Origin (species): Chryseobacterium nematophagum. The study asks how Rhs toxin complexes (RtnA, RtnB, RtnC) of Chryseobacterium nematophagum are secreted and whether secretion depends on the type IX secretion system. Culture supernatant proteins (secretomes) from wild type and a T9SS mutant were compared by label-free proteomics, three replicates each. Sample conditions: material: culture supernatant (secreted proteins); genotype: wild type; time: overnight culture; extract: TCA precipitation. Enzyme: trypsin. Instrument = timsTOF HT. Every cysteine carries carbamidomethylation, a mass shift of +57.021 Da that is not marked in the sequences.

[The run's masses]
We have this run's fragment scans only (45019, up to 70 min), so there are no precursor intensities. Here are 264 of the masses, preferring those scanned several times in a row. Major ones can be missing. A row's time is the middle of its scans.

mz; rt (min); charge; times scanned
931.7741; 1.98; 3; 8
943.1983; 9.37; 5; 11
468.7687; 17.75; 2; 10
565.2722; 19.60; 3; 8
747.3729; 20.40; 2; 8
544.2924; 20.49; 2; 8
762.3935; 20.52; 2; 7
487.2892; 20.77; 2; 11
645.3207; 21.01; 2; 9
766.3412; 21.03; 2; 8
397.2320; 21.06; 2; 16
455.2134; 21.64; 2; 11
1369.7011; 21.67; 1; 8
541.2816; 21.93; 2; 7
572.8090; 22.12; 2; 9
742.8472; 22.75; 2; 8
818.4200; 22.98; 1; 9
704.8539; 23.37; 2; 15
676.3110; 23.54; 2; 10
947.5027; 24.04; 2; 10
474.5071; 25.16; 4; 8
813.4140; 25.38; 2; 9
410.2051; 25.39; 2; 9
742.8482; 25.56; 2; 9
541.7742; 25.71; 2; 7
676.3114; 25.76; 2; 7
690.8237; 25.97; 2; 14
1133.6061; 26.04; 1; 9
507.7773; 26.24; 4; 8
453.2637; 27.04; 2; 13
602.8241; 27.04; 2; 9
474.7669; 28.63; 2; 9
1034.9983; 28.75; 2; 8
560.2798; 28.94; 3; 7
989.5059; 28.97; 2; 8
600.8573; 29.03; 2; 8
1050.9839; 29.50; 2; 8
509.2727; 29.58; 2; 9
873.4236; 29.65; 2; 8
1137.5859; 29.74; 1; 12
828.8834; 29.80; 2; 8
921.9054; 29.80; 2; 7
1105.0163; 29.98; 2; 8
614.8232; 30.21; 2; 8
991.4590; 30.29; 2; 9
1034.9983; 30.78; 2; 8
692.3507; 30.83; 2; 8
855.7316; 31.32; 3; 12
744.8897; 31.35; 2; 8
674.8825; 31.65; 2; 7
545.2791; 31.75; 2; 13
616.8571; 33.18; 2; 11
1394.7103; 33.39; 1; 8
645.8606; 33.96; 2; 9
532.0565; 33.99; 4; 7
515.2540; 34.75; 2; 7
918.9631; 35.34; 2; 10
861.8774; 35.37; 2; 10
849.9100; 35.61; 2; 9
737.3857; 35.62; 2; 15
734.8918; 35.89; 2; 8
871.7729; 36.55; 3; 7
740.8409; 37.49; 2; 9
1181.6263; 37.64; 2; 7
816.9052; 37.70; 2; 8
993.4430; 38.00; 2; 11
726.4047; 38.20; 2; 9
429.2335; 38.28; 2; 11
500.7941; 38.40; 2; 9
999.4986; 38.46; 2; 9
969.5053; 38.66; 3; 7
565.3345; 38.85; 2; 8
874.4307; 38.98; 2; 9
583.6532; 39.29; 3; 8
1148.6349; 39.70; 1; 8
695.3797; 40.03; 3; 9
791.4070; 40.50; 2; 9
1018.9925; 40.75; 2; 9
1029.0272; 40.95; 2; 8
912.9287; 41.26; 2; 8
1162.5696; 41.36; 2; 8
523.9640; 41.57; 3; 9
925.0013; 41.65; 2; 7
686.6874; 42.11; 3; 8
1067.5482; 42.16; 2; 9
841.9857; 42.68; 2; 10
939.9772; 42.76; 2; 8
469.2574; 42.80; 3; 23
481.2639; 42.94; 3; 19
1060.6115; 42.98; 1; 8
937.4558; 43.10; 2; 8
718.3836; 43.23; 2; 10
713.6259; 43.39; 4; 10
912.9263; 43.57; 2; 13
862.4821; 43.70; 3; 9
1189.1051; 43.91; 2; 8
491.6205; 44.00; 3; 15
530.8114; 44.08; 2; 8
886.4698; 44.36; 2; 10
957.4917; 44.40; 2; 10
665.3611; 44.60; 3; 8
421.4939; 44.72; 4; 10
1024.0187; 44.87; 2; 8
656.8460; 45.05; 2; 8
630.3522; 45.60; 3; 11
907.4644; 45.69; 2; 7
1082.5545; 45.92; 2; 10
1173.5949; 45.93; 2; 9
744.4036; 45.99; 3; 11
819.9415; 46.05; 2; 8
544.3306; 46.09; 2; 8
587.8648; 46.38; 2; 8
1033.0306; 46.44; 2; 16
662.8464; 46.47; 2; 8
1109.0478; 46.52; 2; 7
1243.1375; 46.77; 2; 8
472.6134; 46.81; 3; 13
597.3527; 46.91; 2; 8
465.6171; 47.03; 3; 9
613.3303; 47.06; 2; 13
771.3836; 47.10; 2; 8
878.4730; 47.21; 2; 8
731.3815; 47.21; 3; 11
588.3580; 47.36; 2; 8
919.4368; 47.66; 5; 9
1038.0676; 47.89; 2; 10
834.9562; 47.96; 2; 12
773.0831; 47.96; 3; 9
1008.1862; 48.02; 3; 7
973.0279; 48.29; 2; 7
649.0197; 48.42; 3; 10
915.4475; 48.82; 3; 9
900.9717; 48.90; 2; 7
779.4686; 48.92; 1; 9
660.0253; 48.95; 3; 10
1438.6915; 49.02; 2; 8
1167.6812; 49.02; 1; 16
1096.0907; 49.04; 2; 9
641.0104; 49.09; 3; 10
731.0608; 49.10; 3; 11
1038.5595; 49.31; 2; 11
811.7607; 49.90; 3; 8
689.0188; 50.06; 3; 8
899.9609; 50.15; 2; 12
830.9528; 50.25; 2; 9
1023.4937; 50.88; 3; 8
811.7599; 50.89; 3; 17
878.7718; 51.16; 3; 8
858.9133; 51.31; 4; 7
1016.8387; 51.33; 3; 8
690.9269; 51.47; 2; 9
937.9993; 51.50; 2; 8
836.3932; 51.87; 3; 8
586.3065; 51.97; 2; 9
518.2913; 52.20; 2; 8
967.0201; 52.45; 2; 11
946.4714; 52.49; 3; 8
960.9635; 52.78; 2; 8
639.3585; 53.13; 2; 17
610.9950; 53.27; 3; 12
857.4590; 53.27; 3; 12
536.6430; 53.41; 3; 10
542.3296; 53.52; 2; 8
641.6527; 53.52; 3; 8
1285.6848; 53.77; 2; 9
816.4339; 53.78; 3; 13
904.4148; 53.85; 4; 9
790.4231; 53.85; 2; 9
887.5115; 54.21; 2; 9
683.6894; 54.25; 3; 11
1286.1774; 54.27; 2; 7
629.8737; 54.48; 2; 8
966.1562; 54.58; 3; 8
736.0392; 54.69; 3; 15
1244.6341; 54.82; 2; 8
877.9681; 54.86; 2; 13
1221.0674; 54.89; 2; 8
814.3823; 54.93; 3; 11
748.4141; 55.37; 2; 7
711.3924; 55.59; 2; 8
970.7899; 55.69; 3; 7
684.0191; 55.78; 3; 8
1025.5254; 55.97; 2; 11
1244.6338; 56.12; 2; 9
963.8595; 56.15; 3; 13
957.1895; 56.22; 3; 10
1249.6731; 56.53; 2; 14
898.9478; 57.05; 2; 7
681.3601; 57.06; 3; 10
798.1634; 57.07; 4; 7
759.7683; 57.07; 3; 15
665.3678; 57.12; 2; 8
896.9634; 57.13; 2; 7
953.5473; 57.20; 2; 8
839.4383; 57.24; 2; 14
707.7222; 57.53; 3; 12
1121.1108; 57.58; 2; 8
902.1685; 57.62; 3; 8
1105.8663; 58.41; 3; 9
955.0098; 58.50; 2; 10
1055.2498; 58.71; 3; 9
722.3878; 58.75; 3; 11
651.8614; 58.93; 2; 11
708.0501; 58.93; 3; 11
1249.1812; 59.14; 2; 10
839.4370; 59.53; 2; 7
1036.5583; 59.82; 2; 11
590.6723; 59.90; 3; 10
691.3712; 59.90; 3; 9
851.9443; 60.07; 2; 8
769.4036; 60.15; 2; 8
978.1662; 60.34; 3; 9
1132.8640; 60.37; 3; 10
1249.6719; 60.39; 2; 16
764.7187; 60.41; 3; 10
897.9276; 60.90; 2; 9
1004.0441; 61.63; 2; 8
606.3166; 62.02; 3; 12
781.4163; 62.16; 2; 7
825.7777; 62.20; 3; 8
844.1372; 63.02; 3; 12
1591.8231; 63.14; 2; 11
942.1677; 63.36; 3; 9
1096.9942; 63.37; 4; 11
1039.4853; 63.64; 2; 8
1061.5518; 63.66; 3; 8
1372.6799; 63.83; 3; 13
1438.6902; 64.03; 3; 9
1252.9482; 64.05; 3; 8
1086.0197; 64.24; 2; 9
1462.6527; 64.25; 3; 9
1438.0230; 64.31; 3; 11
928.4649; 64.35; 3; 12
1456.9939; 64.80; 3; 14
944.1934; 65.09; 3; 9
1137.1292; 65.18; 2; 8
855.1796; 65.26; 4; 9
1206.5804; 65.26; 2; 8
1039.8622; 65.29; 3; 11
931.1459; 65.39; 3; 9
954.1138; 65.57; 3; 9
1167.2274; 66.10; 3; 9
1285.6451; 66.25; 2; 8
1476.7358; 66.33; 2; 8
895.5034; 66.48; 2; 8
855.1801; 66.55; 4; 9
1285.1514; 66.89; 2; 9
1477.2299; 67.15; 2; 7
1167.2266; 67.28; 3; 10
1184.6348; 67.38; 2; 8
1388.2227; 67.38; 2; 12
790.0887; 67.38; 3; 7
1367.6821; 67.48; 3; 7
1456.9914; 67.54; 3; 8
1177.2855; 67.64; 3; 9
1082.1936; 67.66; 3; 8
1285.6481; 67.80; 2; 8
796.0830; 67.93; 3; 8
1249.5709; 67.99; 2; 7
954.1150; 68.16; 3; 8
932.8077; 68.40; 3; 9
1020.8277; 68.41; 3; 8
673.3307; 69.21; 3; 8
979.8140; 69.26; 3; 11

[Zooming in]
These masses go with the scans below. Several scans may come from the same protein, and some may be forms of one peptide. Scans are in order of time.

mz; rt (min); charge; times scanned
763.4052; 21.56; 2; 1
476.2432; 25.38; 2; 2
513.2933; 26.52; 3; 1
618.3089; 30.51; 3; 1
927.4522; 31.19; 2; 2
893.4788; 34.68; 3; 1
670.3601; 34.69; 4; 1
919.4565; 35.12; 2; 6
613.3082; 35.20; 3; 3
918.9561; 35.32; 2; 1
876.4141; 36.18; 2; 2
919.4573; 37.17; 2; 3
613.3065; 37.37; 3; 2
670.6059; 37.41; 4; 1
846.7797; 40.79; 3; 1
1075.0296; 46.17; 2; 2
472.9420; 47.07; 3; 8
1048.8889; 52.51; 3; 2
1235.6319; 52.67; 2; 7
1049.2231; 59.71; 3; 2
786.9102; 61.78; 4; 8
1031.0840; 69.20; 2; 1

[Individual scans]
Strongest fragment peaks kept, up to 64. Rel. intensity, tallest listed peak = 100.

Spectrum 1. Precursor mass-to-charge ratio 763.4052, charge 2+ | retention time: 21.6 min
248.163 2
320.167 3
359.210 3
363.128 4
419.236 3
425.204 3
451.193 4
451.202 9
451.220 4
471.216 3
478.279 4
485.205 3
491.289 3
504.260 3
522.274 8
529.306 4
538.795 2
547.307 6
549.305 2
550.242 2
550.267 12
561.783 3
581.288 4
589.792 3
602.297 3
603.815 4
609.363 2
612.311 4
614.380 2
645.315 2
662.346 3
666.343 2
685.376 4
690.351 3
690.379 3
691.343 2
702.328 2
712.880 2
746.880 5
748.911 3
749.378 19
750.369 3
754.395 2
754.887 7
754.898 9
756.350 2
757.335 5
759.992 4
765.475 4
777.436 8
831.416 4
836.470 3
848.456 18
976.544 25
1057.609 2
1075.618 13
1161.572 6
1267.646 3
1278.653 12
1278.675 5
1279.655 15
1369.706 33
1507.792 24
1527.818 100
Explained peaks:
ion	m/z
y2 +TK	248.163
y4 +KD	491.289
y6 +NG	662.346
y7 +S	749.378
y8 +V	848.456
y9 +K	976.544
y10 +V	1075.618
y12 +YM	1369.706
b3 +GVY	320.167
b4 +M	451.202
b5 +V	550.267
b7 +KV	777.436
b12	1278.653
b13++ +T	690.351
y6-NH3	645.315
y8-NH3	831.416
y10-H2O	1057.609
y10-H2O++	529.306
a5	522.274
precursor-H2O++	754.395
precursor-NH3++	754.898
internal-MVK	359.210
b12 isotope	1279.655
Peptide candidates:
1. GVYMVKVSNGKDTK - 0.99
Source protein: T9SS C-terminal target domain-containing protein (D1632_18005, A0A3M7L8A7)

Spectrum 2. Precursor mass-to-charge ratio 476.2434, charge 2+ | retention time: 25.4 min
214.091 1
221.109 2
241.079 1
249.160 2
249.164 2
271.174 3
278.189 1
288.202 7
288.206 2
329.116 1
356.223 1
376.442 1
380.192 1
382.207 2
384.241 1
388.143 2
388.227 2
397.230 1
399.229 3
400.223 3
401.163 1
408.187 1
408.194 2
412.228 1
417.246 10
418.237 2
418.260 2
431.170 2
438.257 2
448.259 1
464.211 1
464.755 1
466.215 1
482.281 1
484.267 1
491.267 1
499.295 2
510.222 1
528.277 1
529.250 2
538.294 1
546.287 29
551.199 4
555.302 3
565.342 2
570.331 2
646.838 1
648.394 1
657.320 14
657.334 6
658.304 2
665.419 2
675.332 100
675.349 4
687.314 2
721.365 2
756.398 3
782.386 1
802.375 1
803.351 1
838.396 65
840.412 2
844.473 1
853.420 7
Explained peaks:
ion	m/z
y2 +IR	288.202
y3 +E	417.246
y4 +E	546.287
y5 +E	675.332
y6 +Y	838.396
y2-NH3	271.174
y3-NH3	400.223
y4-H2O	528.277
y5-H2O	657.320
y5-NH3	658.304
a2	249.160
internal-YEEE	551.199
Peptide candidates:
1. LYEEEIR - 0.95

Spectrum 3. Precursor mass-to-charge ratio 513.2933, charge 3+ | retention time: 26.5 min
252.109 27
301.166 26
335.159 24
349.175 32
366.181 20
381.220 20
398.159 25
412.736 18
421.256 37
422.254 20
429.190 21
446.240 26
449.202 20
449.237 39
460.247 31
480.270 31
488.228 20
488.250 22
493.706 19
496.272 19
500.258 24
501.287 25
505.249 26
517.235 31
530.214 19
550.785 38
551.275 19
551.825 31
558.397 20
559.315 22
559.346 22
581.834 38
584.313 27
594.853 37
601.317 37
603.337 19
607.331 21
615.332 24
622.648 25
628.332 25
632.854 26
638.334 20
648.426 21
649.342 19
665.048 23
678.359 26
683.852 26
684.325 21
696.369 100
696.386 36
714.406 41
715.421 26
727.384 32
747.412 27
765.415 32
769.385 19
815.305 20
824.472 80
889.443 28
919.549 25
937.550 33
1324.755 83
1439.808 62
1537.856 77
Explained peaks:
ion	m/z
y6	696.369
y7 +K	824.472
y7++	412.736
y8 +L	937.550
y11 +HHL	1324.755
y12+++ +N	480.270
b4	488.228
b5 +L	601.317
b5++	301.166
b6 +L	714.406
b12++	696.386
b11-NH3++	638.334
precursor	1537.856
Peptide candidates:
1. VNHHLLKGVYMVK - 0.99
Source protein: T9SS C-terminal target domain-containing protein (D1632_18005, A0A3M7L8A7)

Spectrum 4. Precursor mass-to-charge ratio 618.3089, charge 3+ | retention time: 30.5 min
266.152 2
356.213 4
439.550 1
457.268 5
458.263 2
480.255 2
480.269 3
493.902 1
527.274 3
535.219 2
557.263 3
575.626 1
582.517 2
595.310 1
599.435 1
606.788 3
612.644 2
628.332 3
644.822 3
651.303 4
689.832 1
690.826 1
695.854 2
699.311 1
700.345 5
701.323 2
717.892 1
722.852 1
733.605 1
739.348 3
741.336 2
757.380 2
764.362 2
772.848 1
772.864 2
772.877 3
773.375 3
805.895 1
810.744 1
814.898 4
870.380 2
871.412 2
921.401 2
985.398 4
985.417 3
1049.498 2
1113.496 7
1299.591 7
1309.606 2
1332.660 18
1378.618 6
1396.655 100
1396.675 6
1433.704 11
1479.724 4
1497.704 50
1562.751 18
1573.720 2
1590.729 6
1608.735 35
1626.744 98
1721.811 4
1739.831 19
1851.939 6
Explained peaks:
ion	m/z
y4	480.255
y6 +M[+15.9949]N	741.336
y7 +E	870.380
y8 +D	985.398
y9 +K	1113.496
y9++	557.263
y10++ +V	606.788
y11 +S	1299.591
y12 +P	1396.655
y13 +T	1497.704
y14 +E	1626.744
y15 +I	1739.831
b3 +LIE	356.213
b4 +T	457.268
y9-CH4SO	1049.498
y12-CH4SO	1332.660
y12-H2O++	689.832
y13-CH4SO	1433.704
y14-CH4SO	1562.751
y14-H2O	1608.735
y15-H2O	1721.811
precursor-NH3+++	612.644
Peptide candidates:
1. LIETPSVKDEM[+15.9949]NGTFR - 0.99
Source protein: T9SS C-terminal target domain-containing protein (D1632_18005, A0A3M7L8A7)

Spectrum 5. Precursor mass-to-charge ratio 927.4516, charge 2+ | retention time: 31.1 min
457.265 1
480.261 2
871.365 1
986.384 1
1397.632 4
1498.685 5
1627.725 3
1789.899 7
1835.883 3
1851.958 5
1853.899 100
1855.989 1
Relative to scan 4, this peptide measures about 0.98 Da heavier. The peaks in common include scan 4's b4 and y4. Shifted by that mass: that scan's y7 to 871.365, y8 to 986.384, y12 to 1397.632, y13 to 1498.685, y14 to 1627.725.
Explained peaks:
ion	m/z
y4	480.261
y7 +EM[+15.9949]N[+0.9840]	871.365
y8 +D	986.384
y12	1397.632
y13 +T	1498.685
y14 +E	1627.725
b4	457.265
precursor	1853.899
Peptide candidates:
1. LIETPSVKDEM[+15.9949]N[+0.9840]GTFR - 0.85
Source protein: T9SS C-terminal target domain-containing protein (D1632_18005, A0A3M7L8A7)

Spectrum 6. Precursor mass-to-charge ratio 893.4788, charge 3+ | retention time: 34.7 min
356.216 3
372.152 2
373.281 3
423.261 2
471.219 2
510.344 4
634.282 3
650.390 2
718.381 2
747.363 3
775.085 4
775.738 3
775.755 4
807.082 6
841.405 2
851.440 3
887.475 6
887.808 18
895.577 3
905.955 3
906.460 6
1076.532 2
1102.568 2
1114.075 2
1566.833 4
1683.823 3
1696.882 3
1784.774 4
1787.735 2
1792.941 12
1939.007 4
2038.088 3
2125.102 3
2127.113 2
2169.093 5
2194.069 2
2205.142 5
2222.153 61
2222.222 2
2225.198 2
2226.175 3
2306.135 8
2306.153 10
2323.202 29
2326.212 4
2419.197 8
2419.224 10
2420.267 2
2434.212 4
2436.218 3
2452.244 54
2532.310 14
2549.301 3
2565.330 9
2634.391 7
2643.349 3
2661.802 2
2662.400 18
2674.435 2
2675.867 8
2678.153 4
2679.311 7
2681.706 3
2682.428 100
Compared with scan 4, the neutral mass is about 825.51 Da heavier. Shared peaks include scan 4's b3. Moved by the same mass: that scan's y6 to 1566.833 (y13 here), y9 to 1939.007 (y16 here), y11 to 2125.102 (y18 here), y12 to 2222.153 (y19 here), y13 to 2323.202 (y20 here).
Explained peaks:
ion	m/z
y3 +LLK	373.281
y4 +H	510.344
y13	1566.833
y15++ +DE	905.955
y16 +K	1939.007
y18 +SV	2125.102
y19 +P	2222.153
y20 +T	2323.202
y21 +E	2452.244
y22 +I	2565.330
b3 +LIE	356.216
b19	2169.093
b20 +H	2306.135
b21 +L	2419.224
b22 +L	2532.310
y19-NH3	2205.142
y19-H2O++	1102.568
y21-H2O	2434.212
b19-NH3++	1076.532
precursor-H2O+++	887.475
precursor-NH3+++	887.808
y15++ isotope	906.460
Peptide candidates:
1. LIETPSVKDEMNGTFRVNHHLLK - 0.99
Source protein: T9SS C-terminal target domain-containing protein (D1632_18005, A0A3M7L8A7)

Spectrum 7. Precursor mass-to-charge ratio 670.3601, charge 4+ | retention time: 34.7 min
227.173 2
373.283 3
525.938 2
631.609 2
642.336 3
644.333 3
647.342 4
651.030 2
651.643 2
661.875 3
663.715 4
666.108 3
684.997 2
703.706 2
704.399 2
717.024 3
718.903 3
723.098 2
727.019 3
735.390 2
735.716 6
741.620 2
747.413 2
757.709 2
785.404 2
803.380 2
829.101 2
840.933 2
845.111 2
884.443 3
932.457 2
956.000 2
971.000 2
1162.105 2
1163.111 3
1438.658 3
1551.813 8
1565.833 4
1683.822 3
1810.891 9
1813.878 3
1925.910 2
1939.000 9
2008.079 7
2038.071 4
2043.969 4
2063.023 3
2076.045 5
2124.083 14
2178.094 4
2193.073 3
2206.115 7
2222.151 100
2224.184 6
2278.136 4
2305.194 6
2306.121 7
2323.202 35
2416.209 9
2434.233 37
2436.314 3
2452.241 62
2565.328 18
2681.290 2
Same neutral mass as scan 6, in a different charge state and at about the same time. Shared peaks include that scan's b20, y3, y16, y19, y20, y21 and y22.
Explained peaks:
ion	m/z
y3 +LLK	373.283
y15	1810.891
y16 +K	1939.000
y17 +V	2038.071
y19 +PS	2222.151
y20 +T	2323.202
y20++	1162.105
y21 +E	2452.241
y22 +I	2565.328
b2 +LI	227.173
b20	2306.121
y20-H2O	2305.194
y21-H2O	2434.233
a20	2278.136
precursor-NH3++++	666.108
Peptide candidates:
1. LIETPSVKDEMNGTFRVNHHLLK - 0.90
Source protein: T9SS C-terminal target domain-containing protein (D1632_18005, A0A3M7L8A7)

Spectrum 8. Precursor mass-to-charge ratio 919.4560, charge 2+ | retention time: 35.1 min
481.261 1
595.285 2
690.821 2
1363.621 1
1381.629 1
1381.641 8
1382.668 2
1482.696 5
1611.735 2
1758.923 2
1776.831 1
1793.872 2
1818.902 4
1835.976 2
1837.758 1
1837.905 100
Compared with scan 5, this peptide measures about 15.99 Da lighter. Shifted by that mass: scan 5's y12 to 1381.641, y13 to 1482.696, y14 to 1611.735.
Explained peaks:
ion	m/z
y5	595.285
y12	1381.641
y13 +T	1482.696
y14 +E	1611.735
y12-H2O	1363.621
precursor	1837.905
Peptide candidates:
1. LIETPSVKDEMN[+0.9840]GTFR - 0.80
Source protein: T9SS C-terminal target domain-containing protein (D1632_18005, A0A3M7L8A7), if the peptide is right

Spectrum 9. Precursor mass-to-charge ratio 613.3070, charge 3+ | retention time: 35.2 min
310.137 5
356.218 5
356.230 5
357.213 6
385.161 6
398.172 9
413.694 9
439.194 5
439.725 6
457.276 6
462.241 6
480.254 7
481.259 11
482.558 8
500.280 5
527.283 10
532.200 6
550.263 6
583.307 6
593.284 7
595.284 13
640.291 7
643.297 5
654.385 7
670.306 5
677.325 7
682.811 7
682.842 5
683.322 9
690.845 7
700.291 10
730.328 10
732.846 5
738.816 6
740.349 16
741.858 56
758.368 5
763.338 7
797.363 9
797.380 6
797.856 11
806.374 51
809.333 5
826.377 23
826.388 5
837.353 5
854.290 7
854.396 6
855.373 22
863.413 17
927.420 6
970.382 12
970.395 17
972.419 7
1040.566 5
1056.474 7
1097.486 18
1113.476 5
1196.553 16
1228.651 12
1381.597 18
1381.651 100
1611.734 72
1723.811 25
Explained peaks:
ion	m/z
y4	480.254
y5 +N[+0.9840]	595.284
y7 +EM	855.373
y8 +D	970.395
y12	1381.651
y13++ +T	741.858
y14 +E	1611.734
y14++	806.374
b3 +LIE	356.218
y4-H2O	462.241
y7-H2O	837.353
y12-NH3++	682.811
y13-H2O++	732.846
y14-H2O++	797.363
y14-NH3++	797.856
y15-NH3++	854.396
internal-PSVKD	527.283
Peptide candidates:
1. LIETPSVKDEMN[+0.9840]GTFR - 0.40
Source protein: T9SS C-terminal target domain-containing protein (D1632_18005, A0A3M7L8A7), if the peptide is right

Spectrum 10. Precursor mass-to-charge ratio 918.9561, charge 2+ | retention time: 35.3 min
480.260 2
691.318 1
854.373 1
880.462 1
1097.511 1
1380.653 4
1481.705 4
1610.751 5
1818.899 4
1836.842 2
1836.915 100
Relative to scan 4, this peptide measures about 16.01 Da lighter. Shared peaks include scan 4's y4. Shifted by that mass: that scan's y7 to 854.373, y9 to 1097.511, y12 to 1380.653, y13 to 1481.705, y14 to 1610.751.
Explained peaks:
ion	m/z
y4	480.260
y7 +EMN	854.373
y9 +KD	1097.511
y12 +PSV	1380.653
y13 +T	1481.705
y14 +E	1610.751
precursor	1836.915
Peptide candidates:
1. LIETPSVKDEMNGTFR - 0.90
Source protein: T9SS C-terminal target domain-containing protein (D1632_18005, A0A3M7L8A7)

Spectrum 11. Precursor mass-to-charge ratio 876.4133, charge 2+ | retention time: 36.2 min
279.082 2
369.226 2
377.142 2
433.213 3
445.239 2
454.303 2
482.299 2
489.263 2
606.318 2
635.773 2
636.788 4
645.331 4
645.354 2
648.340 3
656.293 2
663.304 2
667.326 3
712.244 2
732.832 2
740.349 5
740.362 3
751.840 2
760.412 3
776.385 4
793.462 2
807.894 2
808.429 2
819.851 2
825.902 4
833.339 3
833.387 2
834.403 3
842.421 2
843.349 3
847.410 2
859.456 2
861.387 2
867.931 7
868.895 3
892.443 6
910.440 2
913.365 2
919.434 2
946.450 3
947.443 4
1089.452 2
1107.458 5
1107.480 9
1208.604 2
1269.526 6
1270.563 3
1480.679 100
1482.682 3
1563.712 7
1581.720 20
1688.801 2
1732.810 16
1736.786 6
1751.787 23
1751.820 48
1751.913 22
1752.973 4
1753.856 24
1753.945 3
Explained peaks: nothing assigned
Peptide candidates: unidentified

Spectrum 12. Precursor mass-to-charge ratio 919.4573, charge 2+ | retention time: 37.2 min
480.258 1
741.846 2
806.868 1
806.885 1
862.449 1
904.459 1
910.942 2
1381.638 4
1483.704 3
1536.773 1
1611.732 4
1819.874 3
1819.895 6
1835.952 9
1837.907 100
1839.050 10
Compared with scan 10, this peptide measures about 1.00 Da heavier. Shared peaks include scan 10's y4. Moved by the same mass: scan 10's y12 to 1381.638, y14 to 1611.732.
Explained peaks:
ion	m/z
y4	480.258
y12	1381.638
y13++ +T	741.846
y14 +E	1611.732
precursor-NH3++	910.942
precursor	1837.907
Peptide candidates:
1. LIETPSVKDEMN[+0.9840]GTFR - 0.75
Source protein: T9SS C-terminal target domain-containing protein (D1632_18005, A0A3M7L8A7), if the peptide is right

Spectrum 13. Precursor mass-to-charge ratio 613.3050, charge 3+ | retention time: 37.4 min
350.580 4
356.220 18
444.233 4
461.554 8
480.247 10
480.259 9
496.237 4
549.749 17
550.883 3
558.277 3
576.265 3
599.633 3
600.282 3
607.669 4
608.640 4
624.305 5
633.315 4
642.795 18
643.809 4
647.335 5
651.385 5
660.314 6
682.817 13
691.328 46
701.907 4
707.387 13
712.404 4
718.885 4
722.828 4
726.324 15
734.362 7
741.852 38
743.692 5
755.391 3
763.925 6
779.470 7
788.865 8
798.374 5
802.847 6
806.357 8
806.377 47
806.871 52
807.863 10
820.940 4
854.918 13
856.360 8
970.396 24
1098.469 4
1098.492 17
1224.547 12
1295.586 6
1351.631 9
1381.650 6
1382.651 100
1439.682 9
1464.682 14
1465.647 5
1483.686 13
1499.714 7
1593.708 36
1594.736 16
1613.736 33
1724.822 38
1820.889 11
Against scan 10, this peptide measures about 1.00 Da heavier. The peaks in common include scan 10's y4. Shifted by that mass: scan 10's y9 to 1098.492, y12 to 1381.650.
Explained peaks:
ion	m/z
y4	480.259
y6 +MN[+0.9840]	726.324
y8 +DE	970.396
y9 +K	1098.492
y9++	549.749
y11++ +SV	642.795
y12 +P	1381.650
y12++	691.328
y13++ +T	741.852
y14++ +E	806.377
y15 +I	1724.822
b3 +LIE	356.220
y12-NH3++	682.817
y13-H2O	1464.682
Peptide candidates:
1. LIETPSVKDEMN[+0.9840]GTFR - 0.85
Source protein: T9SS C-terminal target domain-containing protein (D1632_18005, A0A3M7L8A7)

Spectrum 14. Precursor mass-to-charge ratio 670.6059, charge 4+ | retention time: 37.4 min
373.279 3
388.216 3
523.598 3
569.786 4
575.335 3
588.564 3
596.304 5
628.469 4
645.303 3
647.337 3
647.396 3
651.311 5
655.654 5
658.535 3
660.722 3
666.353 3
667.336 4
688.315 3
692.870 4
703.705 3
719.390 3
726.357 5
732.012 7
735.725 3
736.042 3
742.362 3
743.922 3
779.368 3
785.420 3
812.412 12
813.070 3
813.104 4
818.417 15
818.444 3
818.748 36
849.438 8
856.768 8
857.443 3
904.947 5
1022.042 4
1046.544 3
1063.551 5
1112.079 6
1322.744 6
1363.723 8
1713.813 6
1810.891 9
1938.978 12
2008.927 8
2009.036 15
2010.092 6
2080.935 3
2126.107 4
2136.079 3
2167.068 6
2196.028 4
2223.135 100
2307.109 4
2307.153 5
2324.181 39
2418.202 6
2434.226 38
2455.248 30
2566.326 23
Relative to scan 6, the neutral mass is about 0.98 Da heavier. The peaks in common include scan 6's y3. Shifted by that mass: that scan's b20 to 2307.109, y18 to 2126.107, y19 to 2223.135, y20 to 2324.181, y22 to 2566.326.
Explained peaks:
ion	m/z
y3 +LLK	373.279
y5 +HH	647.396
y11	1322.744
y16+++	647.337
y18 +SV	2126.107
y18++	1063.551
y19 +P	2223.135
y19++	1112.079
y20 +T	2324.181
y21+++ +E	818.417
y22 +I	2566.326
b20	2307.109
y20-NH3	2307.153
precursor-NH3++++	666.353
y21+++ isotope	818.748
Peptide candidates:
1. LIETPSVKDEMNGTFRVN[+0.9840]HHLLK - 0.60
2. LIETPSVKDEMN[+0.9840]GTFRVNHHLLK - 0.10
The fragments leave the site open.
Source protein: T9SS C-terminal target domain-containing protein (D1632_18005, A0A3M7L8A7), if the peptide is right

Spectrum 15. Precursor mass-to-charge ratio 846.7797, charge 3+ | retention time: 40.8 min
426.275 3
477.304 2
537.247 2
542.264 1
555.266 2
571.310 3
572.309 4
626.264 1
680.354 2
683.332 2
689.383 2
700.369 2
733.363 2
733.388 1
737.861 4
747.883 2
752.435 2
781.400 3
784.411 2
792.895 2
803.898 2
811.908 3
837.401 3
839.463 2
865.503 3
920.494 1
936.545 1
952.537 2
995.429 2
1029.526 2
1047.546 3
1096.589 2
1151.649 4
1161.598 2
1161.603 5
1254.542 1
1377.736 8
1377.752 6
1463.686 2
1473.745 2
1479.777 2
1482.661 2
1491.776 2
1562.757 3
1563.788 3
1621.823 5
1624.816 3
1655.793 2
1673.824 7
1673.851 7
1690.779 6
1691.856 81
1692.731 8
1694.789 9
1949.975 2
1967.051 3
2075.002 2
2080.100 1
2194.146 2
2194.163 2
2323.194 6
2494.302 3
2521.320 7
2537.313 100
Explained peaks:
ion	m/z
y4	477.304
y6 +QF	752.435
y7 +L	865.503
y8 +A	936.545
y10 +NT	1151.649
y12 +PE	1377.736
y12++	689.383
y13 +N	1491.776
y17	1967.051
y18 +I	2080.100
y19 +N	2194.146
y20 +E	2323.194
b5	572.309
b6 +Q	700.369
b9 +FTV	1047.546
b10 +N	1161.598
b15	1673.824
b15++	837.401
y12-H2O++	680.354
y13-H2O	1473.745
y17-NH3	1949.975
b6-NH3	683.332
b9-H2O	1029.526
b14-H2O++	792.895
b15-H2O	1655.793
Peptide candidates:
1. SKENIQFTVNPENTALQFTTKK - 0.99
Source protein: T9SS C-terminal target domain-containing protein (D1632_13150, A0A3M7L997)

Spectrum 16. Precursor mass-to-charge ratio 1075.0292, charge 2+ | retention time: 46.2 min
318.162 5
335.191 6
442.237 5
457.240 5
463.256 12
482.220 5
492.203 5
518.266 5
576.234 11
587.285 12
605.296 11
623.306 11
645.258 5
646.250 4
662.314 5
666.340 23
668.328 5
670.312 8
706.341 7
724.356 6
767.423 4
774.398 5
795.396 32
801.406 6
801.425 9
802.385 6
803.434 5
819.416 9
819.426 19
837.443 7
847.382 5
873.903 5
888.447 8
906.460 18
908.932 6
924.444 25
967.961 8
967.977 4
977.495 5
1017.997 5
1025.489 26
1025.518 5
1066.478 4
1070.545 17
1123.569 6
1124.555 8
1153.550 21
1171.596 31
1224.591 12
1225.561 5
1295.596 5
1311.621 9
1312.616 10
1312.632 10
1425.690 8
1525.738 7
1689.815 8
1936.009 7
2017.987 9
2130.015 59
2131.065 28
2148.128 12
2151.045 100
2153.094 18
Explained peaks: nothing assigned
Peptide candidates: not identified
Part of the spectrum fits: LTSGTYTLSAQTEQGFQSTK, 2+, precursor 1074.53. Ions: y3 335.191, b6 623.306, b7 724.356, y7 795.396, y8 924.444, y9 1025.489, b11 1123.569, y10 1153.550, y11 1224.591, y12 1311.621

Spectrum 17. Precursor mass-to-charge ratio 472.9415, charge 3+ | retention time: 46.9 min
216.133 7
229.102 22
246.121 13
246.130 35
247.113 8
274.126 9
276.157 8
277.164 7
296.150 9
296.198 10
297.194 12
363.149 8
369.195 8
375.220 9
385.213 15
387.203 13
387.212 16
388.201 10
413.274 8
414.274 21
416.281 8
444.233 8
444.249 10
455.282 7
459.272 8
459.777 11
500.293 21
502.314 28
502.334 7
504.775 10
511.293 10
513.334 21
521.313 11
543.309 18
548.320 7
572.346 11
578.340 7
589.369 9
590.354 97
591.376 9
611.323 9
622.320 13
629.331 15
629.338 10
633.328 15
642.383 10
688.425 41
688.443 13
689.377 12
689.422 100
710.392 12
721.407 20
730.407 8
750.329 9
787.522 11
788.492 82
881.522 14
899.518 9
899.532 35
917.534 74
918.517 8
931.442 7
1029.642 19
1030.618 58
Explained peaks: nothing assigned
Peptide candidates: not identified
Part of the spectrum fits: CILLEVVSKVQK, 3+, precursor 472.61. Ions: b3 387.203, b4 500.293, y4 502.334, y5 589.369, b5 629.331

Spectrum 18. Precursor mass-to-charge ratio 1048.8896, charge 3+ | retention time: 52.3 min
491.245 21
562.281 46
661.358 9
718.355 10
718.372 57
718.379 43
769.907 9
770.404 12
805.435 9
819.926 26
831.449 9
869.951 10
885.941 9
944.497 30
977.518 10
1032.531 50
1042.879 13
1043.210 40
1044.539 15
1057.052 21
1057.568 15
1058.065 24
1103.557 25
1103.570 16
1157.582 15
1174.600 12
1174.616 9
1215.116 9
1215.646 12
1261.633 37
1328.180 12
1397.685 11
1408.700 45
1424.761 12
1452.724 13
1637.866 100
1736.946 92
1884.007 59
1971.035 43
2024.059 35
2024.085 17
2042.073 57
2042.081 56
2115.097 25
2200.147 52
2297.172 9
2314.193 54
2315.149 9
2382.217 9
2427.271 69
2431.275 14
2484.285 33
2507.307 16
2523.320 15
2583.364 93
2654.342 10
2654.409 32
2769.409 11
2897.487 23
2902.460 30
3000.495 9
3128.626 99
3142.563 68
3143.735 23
Explained peaks:
ion	m/z
y4	491.245
y5 +A	562.281
y6 +V	661.358
y7 +G	718.372
y8 +L	831.449
y10 +SN	1032.531
y11 +A	1103.570
y12 +A	1174.600
y13 +S	1261.633
y14 +F	1408.700
y23	2382.217
b13	1424.761
b14++ +N	769.907
b15 +V	1637.866
b16 +V	1736.946
b17 +F	1884.007
b18 +S	1971.035
b19 +A	2042.073
b20++ +A	1057.052
b21 +S	2200.147
b22 +N	2314.193
b22++	1157.582
b23 +L	2427.271
b24 +G	2484.285
b25 +V	2583.364
b26 +A	2654.409
b27 +D	2769.409
b28 +Q	2897.487
y21-H2O++	1103.557
b18-NH3++	977.518
b19-H2O	2024.059
b22-NH3	2297.172
precursor-H2O+++	1042.879
precursor-NH3+++	1043.210
b14++ isotope	770.404
Peptide candidates:
1. IKPSTVHSAFQIDNVVFSAASNLGVADQTK - 0.99
Source protein: T9SS C-terminal target domain-containing protein (D1632_13150, A0A3M7L997)

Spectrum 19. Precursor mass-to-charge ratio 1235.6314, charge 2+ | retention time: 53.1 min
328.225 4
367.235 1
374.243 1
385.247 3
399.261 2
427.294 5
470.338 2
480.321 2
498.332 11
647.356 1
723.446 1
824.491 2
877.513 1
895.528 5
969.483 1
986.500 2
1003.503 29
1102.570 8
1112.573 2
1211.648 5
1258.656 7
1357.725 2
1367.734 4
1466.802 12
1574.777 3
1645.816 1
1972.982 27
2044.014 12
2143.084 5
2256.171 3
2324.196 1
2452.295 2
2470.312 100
Explained peaks:
ion	m/z
y19	2044.014
y20 +V	2143.084
y21 +I	2256.171
b22	2324.196
precursor	2470.312
Peptide candidates:
1. TLIVTSPEGVGYQ[+0.9840]YVSDQ[+0.9840]ALSIK - 0.45
Source protein: Amino acid adenylation domain-containing protein (D1632_17355, A0A3M7L5R6), if the peptide is right

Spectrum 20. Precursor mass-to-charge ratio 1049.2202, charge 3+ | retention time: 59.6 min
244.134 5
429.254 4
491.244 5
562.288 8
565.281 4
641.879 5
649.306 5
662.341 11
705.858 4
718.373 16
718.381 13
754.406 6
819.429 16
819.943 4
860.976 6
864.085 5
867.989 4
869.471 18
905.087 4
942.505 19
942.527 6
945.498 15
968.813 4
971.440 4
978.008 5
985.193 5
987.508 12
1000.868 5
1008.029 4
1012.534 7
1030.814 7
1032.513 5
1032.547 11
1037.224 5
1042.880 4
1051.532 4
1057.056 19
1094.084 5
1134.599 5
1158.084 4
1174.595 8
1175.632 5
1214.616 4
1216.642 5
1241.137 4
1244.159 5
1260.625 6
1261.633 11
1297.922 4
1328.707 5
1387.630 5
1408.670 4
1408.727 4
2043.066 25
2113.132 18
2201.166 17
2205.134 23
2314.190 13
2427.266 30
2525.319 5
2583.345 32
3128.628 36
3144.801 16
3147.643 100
Explained peaks:
ion	m/z
y4	491.244
y5 +A	562.288
y7 +GV	718.373
y9 +NL	945.498
y10 +S	1032.547
y12 +AA	1174.595
y13 +S	1261.633
y14 +F	1408.727
y15++ +V	754.406
b15++	819.429
b17++ +VF	942.505
b20 +SAA	2113.132
b20++	1057.056
b22 +SN	2314.190
b23 +L	2427.266
b25 +GV	2583.345
b19-H2O++	1012.534
precursor-H2O+++	1042.880
Peptide candidates:
1. IKPSTVHSAFQIDNVVFSAASNLGVADQTK as its M+1 isotope - 0.65
2. IKPSTVHSAFQ[+0.9840]IDNVVFSAASNLGVADQTK - 0.15
3. IKPSTVHSAFQIDN[+0.9840]VVFSAASNLGVADQTK - 0.10
Source protein: T9SS C-terminal target domain-containing protein (D1632_13150, A0A3M7L997)

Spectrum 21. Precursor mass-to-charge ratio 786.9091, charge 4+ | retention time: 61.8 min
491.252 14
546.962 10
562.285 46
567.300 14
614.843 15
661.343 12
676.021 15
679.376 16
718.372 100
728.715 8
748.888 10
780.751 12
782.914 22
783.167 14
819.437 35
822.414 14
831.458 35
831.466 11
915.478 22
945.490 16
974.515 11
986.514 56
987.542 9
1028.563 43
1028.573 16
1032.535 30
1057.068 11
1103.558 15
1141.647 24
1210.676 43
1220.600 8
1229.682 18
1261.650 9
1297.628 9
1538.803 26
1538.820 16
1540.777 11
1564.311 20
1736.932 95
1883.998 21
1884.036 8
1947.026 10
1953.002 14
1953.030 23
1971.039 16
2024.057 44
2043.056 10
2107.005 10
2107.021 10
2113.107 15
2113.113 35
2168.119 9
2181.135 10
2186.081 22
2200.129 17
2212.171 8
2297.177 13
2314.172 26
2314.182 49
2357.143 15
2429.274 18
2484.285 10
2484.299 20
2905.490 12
The same neutral mass as scan 18, at another charge, but 9 min later. Recurring here: scan 18's y4, y5, y6, y7, y8, y10, y11 and y13.
Explained peaks:
ion	m/z
y4	491.252
y5 +A	562.285
y6 +V	661.343
y7 +G	718.372
y8 +L	831.458
y9 +N	945.490
y10 +S	1032.535
y11 +A	1103.558
y13 +SA	1261.650
b14	1538.803
b15++ +V	819.437
b16 +V	1736.932
b17 +F	1883.998
b18 +S	1971.039
b20 +AA	2113.107
b20++	1057.068
b21 +S	2200.129
b22 +N	2314.182
b24 +LG	2484.285
b18-H2O	1953.030
b19-H2O	2024.057
b22-NH3	2297.177
Peptide candidates:
1. IKPSTVHSAFQIDNVVFSAASNLGVADQTK - 0.90
Source protein: T9SS C-terminal target domain-containing protein (D1632_13150, A0A3M7L997)
Likely co-fragmented peptide: LAASEKSEVIISFPNSEGILEK, 3+, precursor 787.75. Ions: b9 915.478, y9 986.514, b10 1028.563, b11 1141.647

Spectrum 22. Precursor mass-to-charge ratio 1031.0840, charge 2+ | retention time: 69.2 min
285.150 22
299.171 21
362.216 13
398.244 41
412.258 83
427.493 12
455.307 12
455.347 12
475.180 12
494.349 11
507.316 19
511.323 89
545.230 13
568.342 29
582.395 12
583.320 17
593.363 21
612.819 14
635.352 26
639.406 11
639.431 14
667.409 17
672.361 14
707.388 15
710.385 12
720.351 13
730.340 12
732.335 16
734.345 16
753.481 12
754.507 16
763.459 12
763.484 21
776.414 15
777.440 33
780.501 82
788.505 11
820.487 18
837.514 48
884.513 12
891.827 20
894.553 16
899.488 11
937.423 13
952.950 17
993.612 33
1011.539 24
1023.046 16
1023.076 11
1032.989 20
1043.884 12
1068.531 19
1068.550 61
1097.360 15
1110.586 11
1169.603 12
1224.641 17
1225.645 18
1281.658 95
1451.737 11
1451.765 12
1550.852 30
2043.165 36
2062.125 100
Explained peaks:
ion	m/z
y5	635.352
y7 +AA	777.440
y9 +SF	1011.539
y10 +G	1068.550
y12 +GV	1224.641
y12++	612.819
y13 +G	1281.658
y15 +GL	1451.765
y16 +V	1550.852
b3 +ANI	299.171
b4 +L	412.258
b5 +V	511.323
b7 +VG	667.409
b8 +L	780.501
b9 +G	837.514
b10 +G	894.553
b11 +V	993.612
b6-NH3	593.363
b8-NH3	763.459
b9-NH3	820.487
y12 isotope	1225.645
Peptide candidates:
1. ANILVVGLGGVGSFAAEFLAR - 0.99
Source protein: tRNA threonylcarbamoyladenosine dehydratase (D1632_01300, A0A3M7LEP2)

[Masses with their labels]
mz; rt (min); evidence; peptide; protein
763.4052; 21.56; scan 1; GVYMVKVSNGKDTK; T9SS C-terminal target domain-containing protein (A0A3M7L8A7)
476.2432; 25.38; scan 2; LYEEEIR; -
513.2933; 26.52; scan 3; VNHHLLKGVYMVK; T9SS C-terminal target domain-containing protein (A0A3M7L8A7)
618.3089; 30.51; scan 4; LIETPSVKDEM[+15.9949]NGTFR; T9SS C-terminal target domain-containing protein (A0A3M7L8A7)
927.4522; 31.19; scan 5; LIETPSVKDEM[+15.9949]N[+0.9840]GTFR; T9SS C-terminal target domain-containing protein (A0A3M7L8A7)
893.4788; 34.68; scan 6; LIETPSVKDEMNGTFRVNHHLLK; T9SS C-terminal target domain-containing protein (A0A3M7L8A7)
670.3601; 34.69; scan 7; LIETPSVKDEMNGTFRVNHHLLK; T9SS C-terminal target domain-containing protein (A0A3M7L8A7)
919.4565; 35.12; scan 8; LIETPSVKDEMN[+0.9840]GTFR (uncertain); T9SS C-terminal target domain-containing protein (A0A3M7L8A7), if the peptide is right
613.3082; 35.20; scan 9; LIETPSVKDEMN[+0.9840]GTFR (only a guess); T9SS C-terminal target domain-containing protein (A0A3M7L8A7), if the peptide is right
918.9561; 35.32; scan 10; LIETPSVKDEMNGTFR; T9SS C-terminal target domain-containing protein (A0A3M7L8A7)
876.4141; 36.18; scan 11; unassigned; -
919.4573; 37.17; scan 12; LIETPSVKDEMN[+0.9840]GTFR (uncertain); T9SS C-terminal target domain-containing protein (A0A3M7L8A7), if the peptide is right
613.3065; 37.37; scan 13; LIETPSVKDEMN[+0.9840]GTFR; T9SS C-terminal target domain-containing protein (A0A3M7L8A7)
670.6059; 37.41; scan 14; LIETPSVKDEMNGTFRVN[+0.9840]HHLLK (uncertain); T9SS C-terminal target domain-containing protein (A0A3M7L8A7), if the peptide is right
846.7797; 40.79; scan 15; SKENIQFTVNPENTALQFTTKK; T9SS C-terminal target domain-containing protein (A0A3M7L997)
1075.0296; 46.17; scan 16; unassigned; -
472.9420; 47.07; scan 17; unassigned; -
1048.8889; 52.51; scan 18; IKPSTVHSAFQIDNVVFSAASNLGVADQTK; T9SS C-terminal target domain-containing protein (A0A3M7L997)
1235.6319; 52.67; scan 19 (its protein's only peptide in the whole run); TLIVTSPEGVGYQ[+0.9840]YVSDQ[+0.9840]ALSIK (only a guess); Amino acid adenylation domain-containing protein (A0A3M7L5R6), if the peptide is right (rests on one peptide)
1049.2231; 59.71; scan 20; IKPSTVHSAFQIDNVVFSAASNLGVADQTK as its M+1 isotope (modification uncertain); T9SS C-terminal target domain-containing protein (A0A3M7L997)
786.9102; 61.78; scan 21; IKPSTVHSAFQIDNVVFSAASNLGVADQTK; T9SS C-terminal target domain-containing protein (A0A3M7L997)
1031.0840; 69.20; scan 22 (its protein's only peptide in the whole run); ANILVVGLGGVGSFAAEFLAR; tRNA threonylcarbamoyladenosine dehydratase (A0A3M7LEP2) (rests on one peptide)

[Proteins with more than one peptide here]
- Scans 1, 3, 4, 5, 6, 7, 10 and 13: 4 peptides of T9SS C-terminal target domain-containing protein (D1632_18005, A0A3M7L8A7). These scans cover residues 581-617 of its 624 residues. Scans 8, 9, 12 and 14 may belong here too.
- Scans 15, 18, 20 and 21: 2 peptides of T9SS C-terminal target domain-containing protein (D1632_13150, A0A3M7L997). These scans cover residues 149-200 of its 254 residues.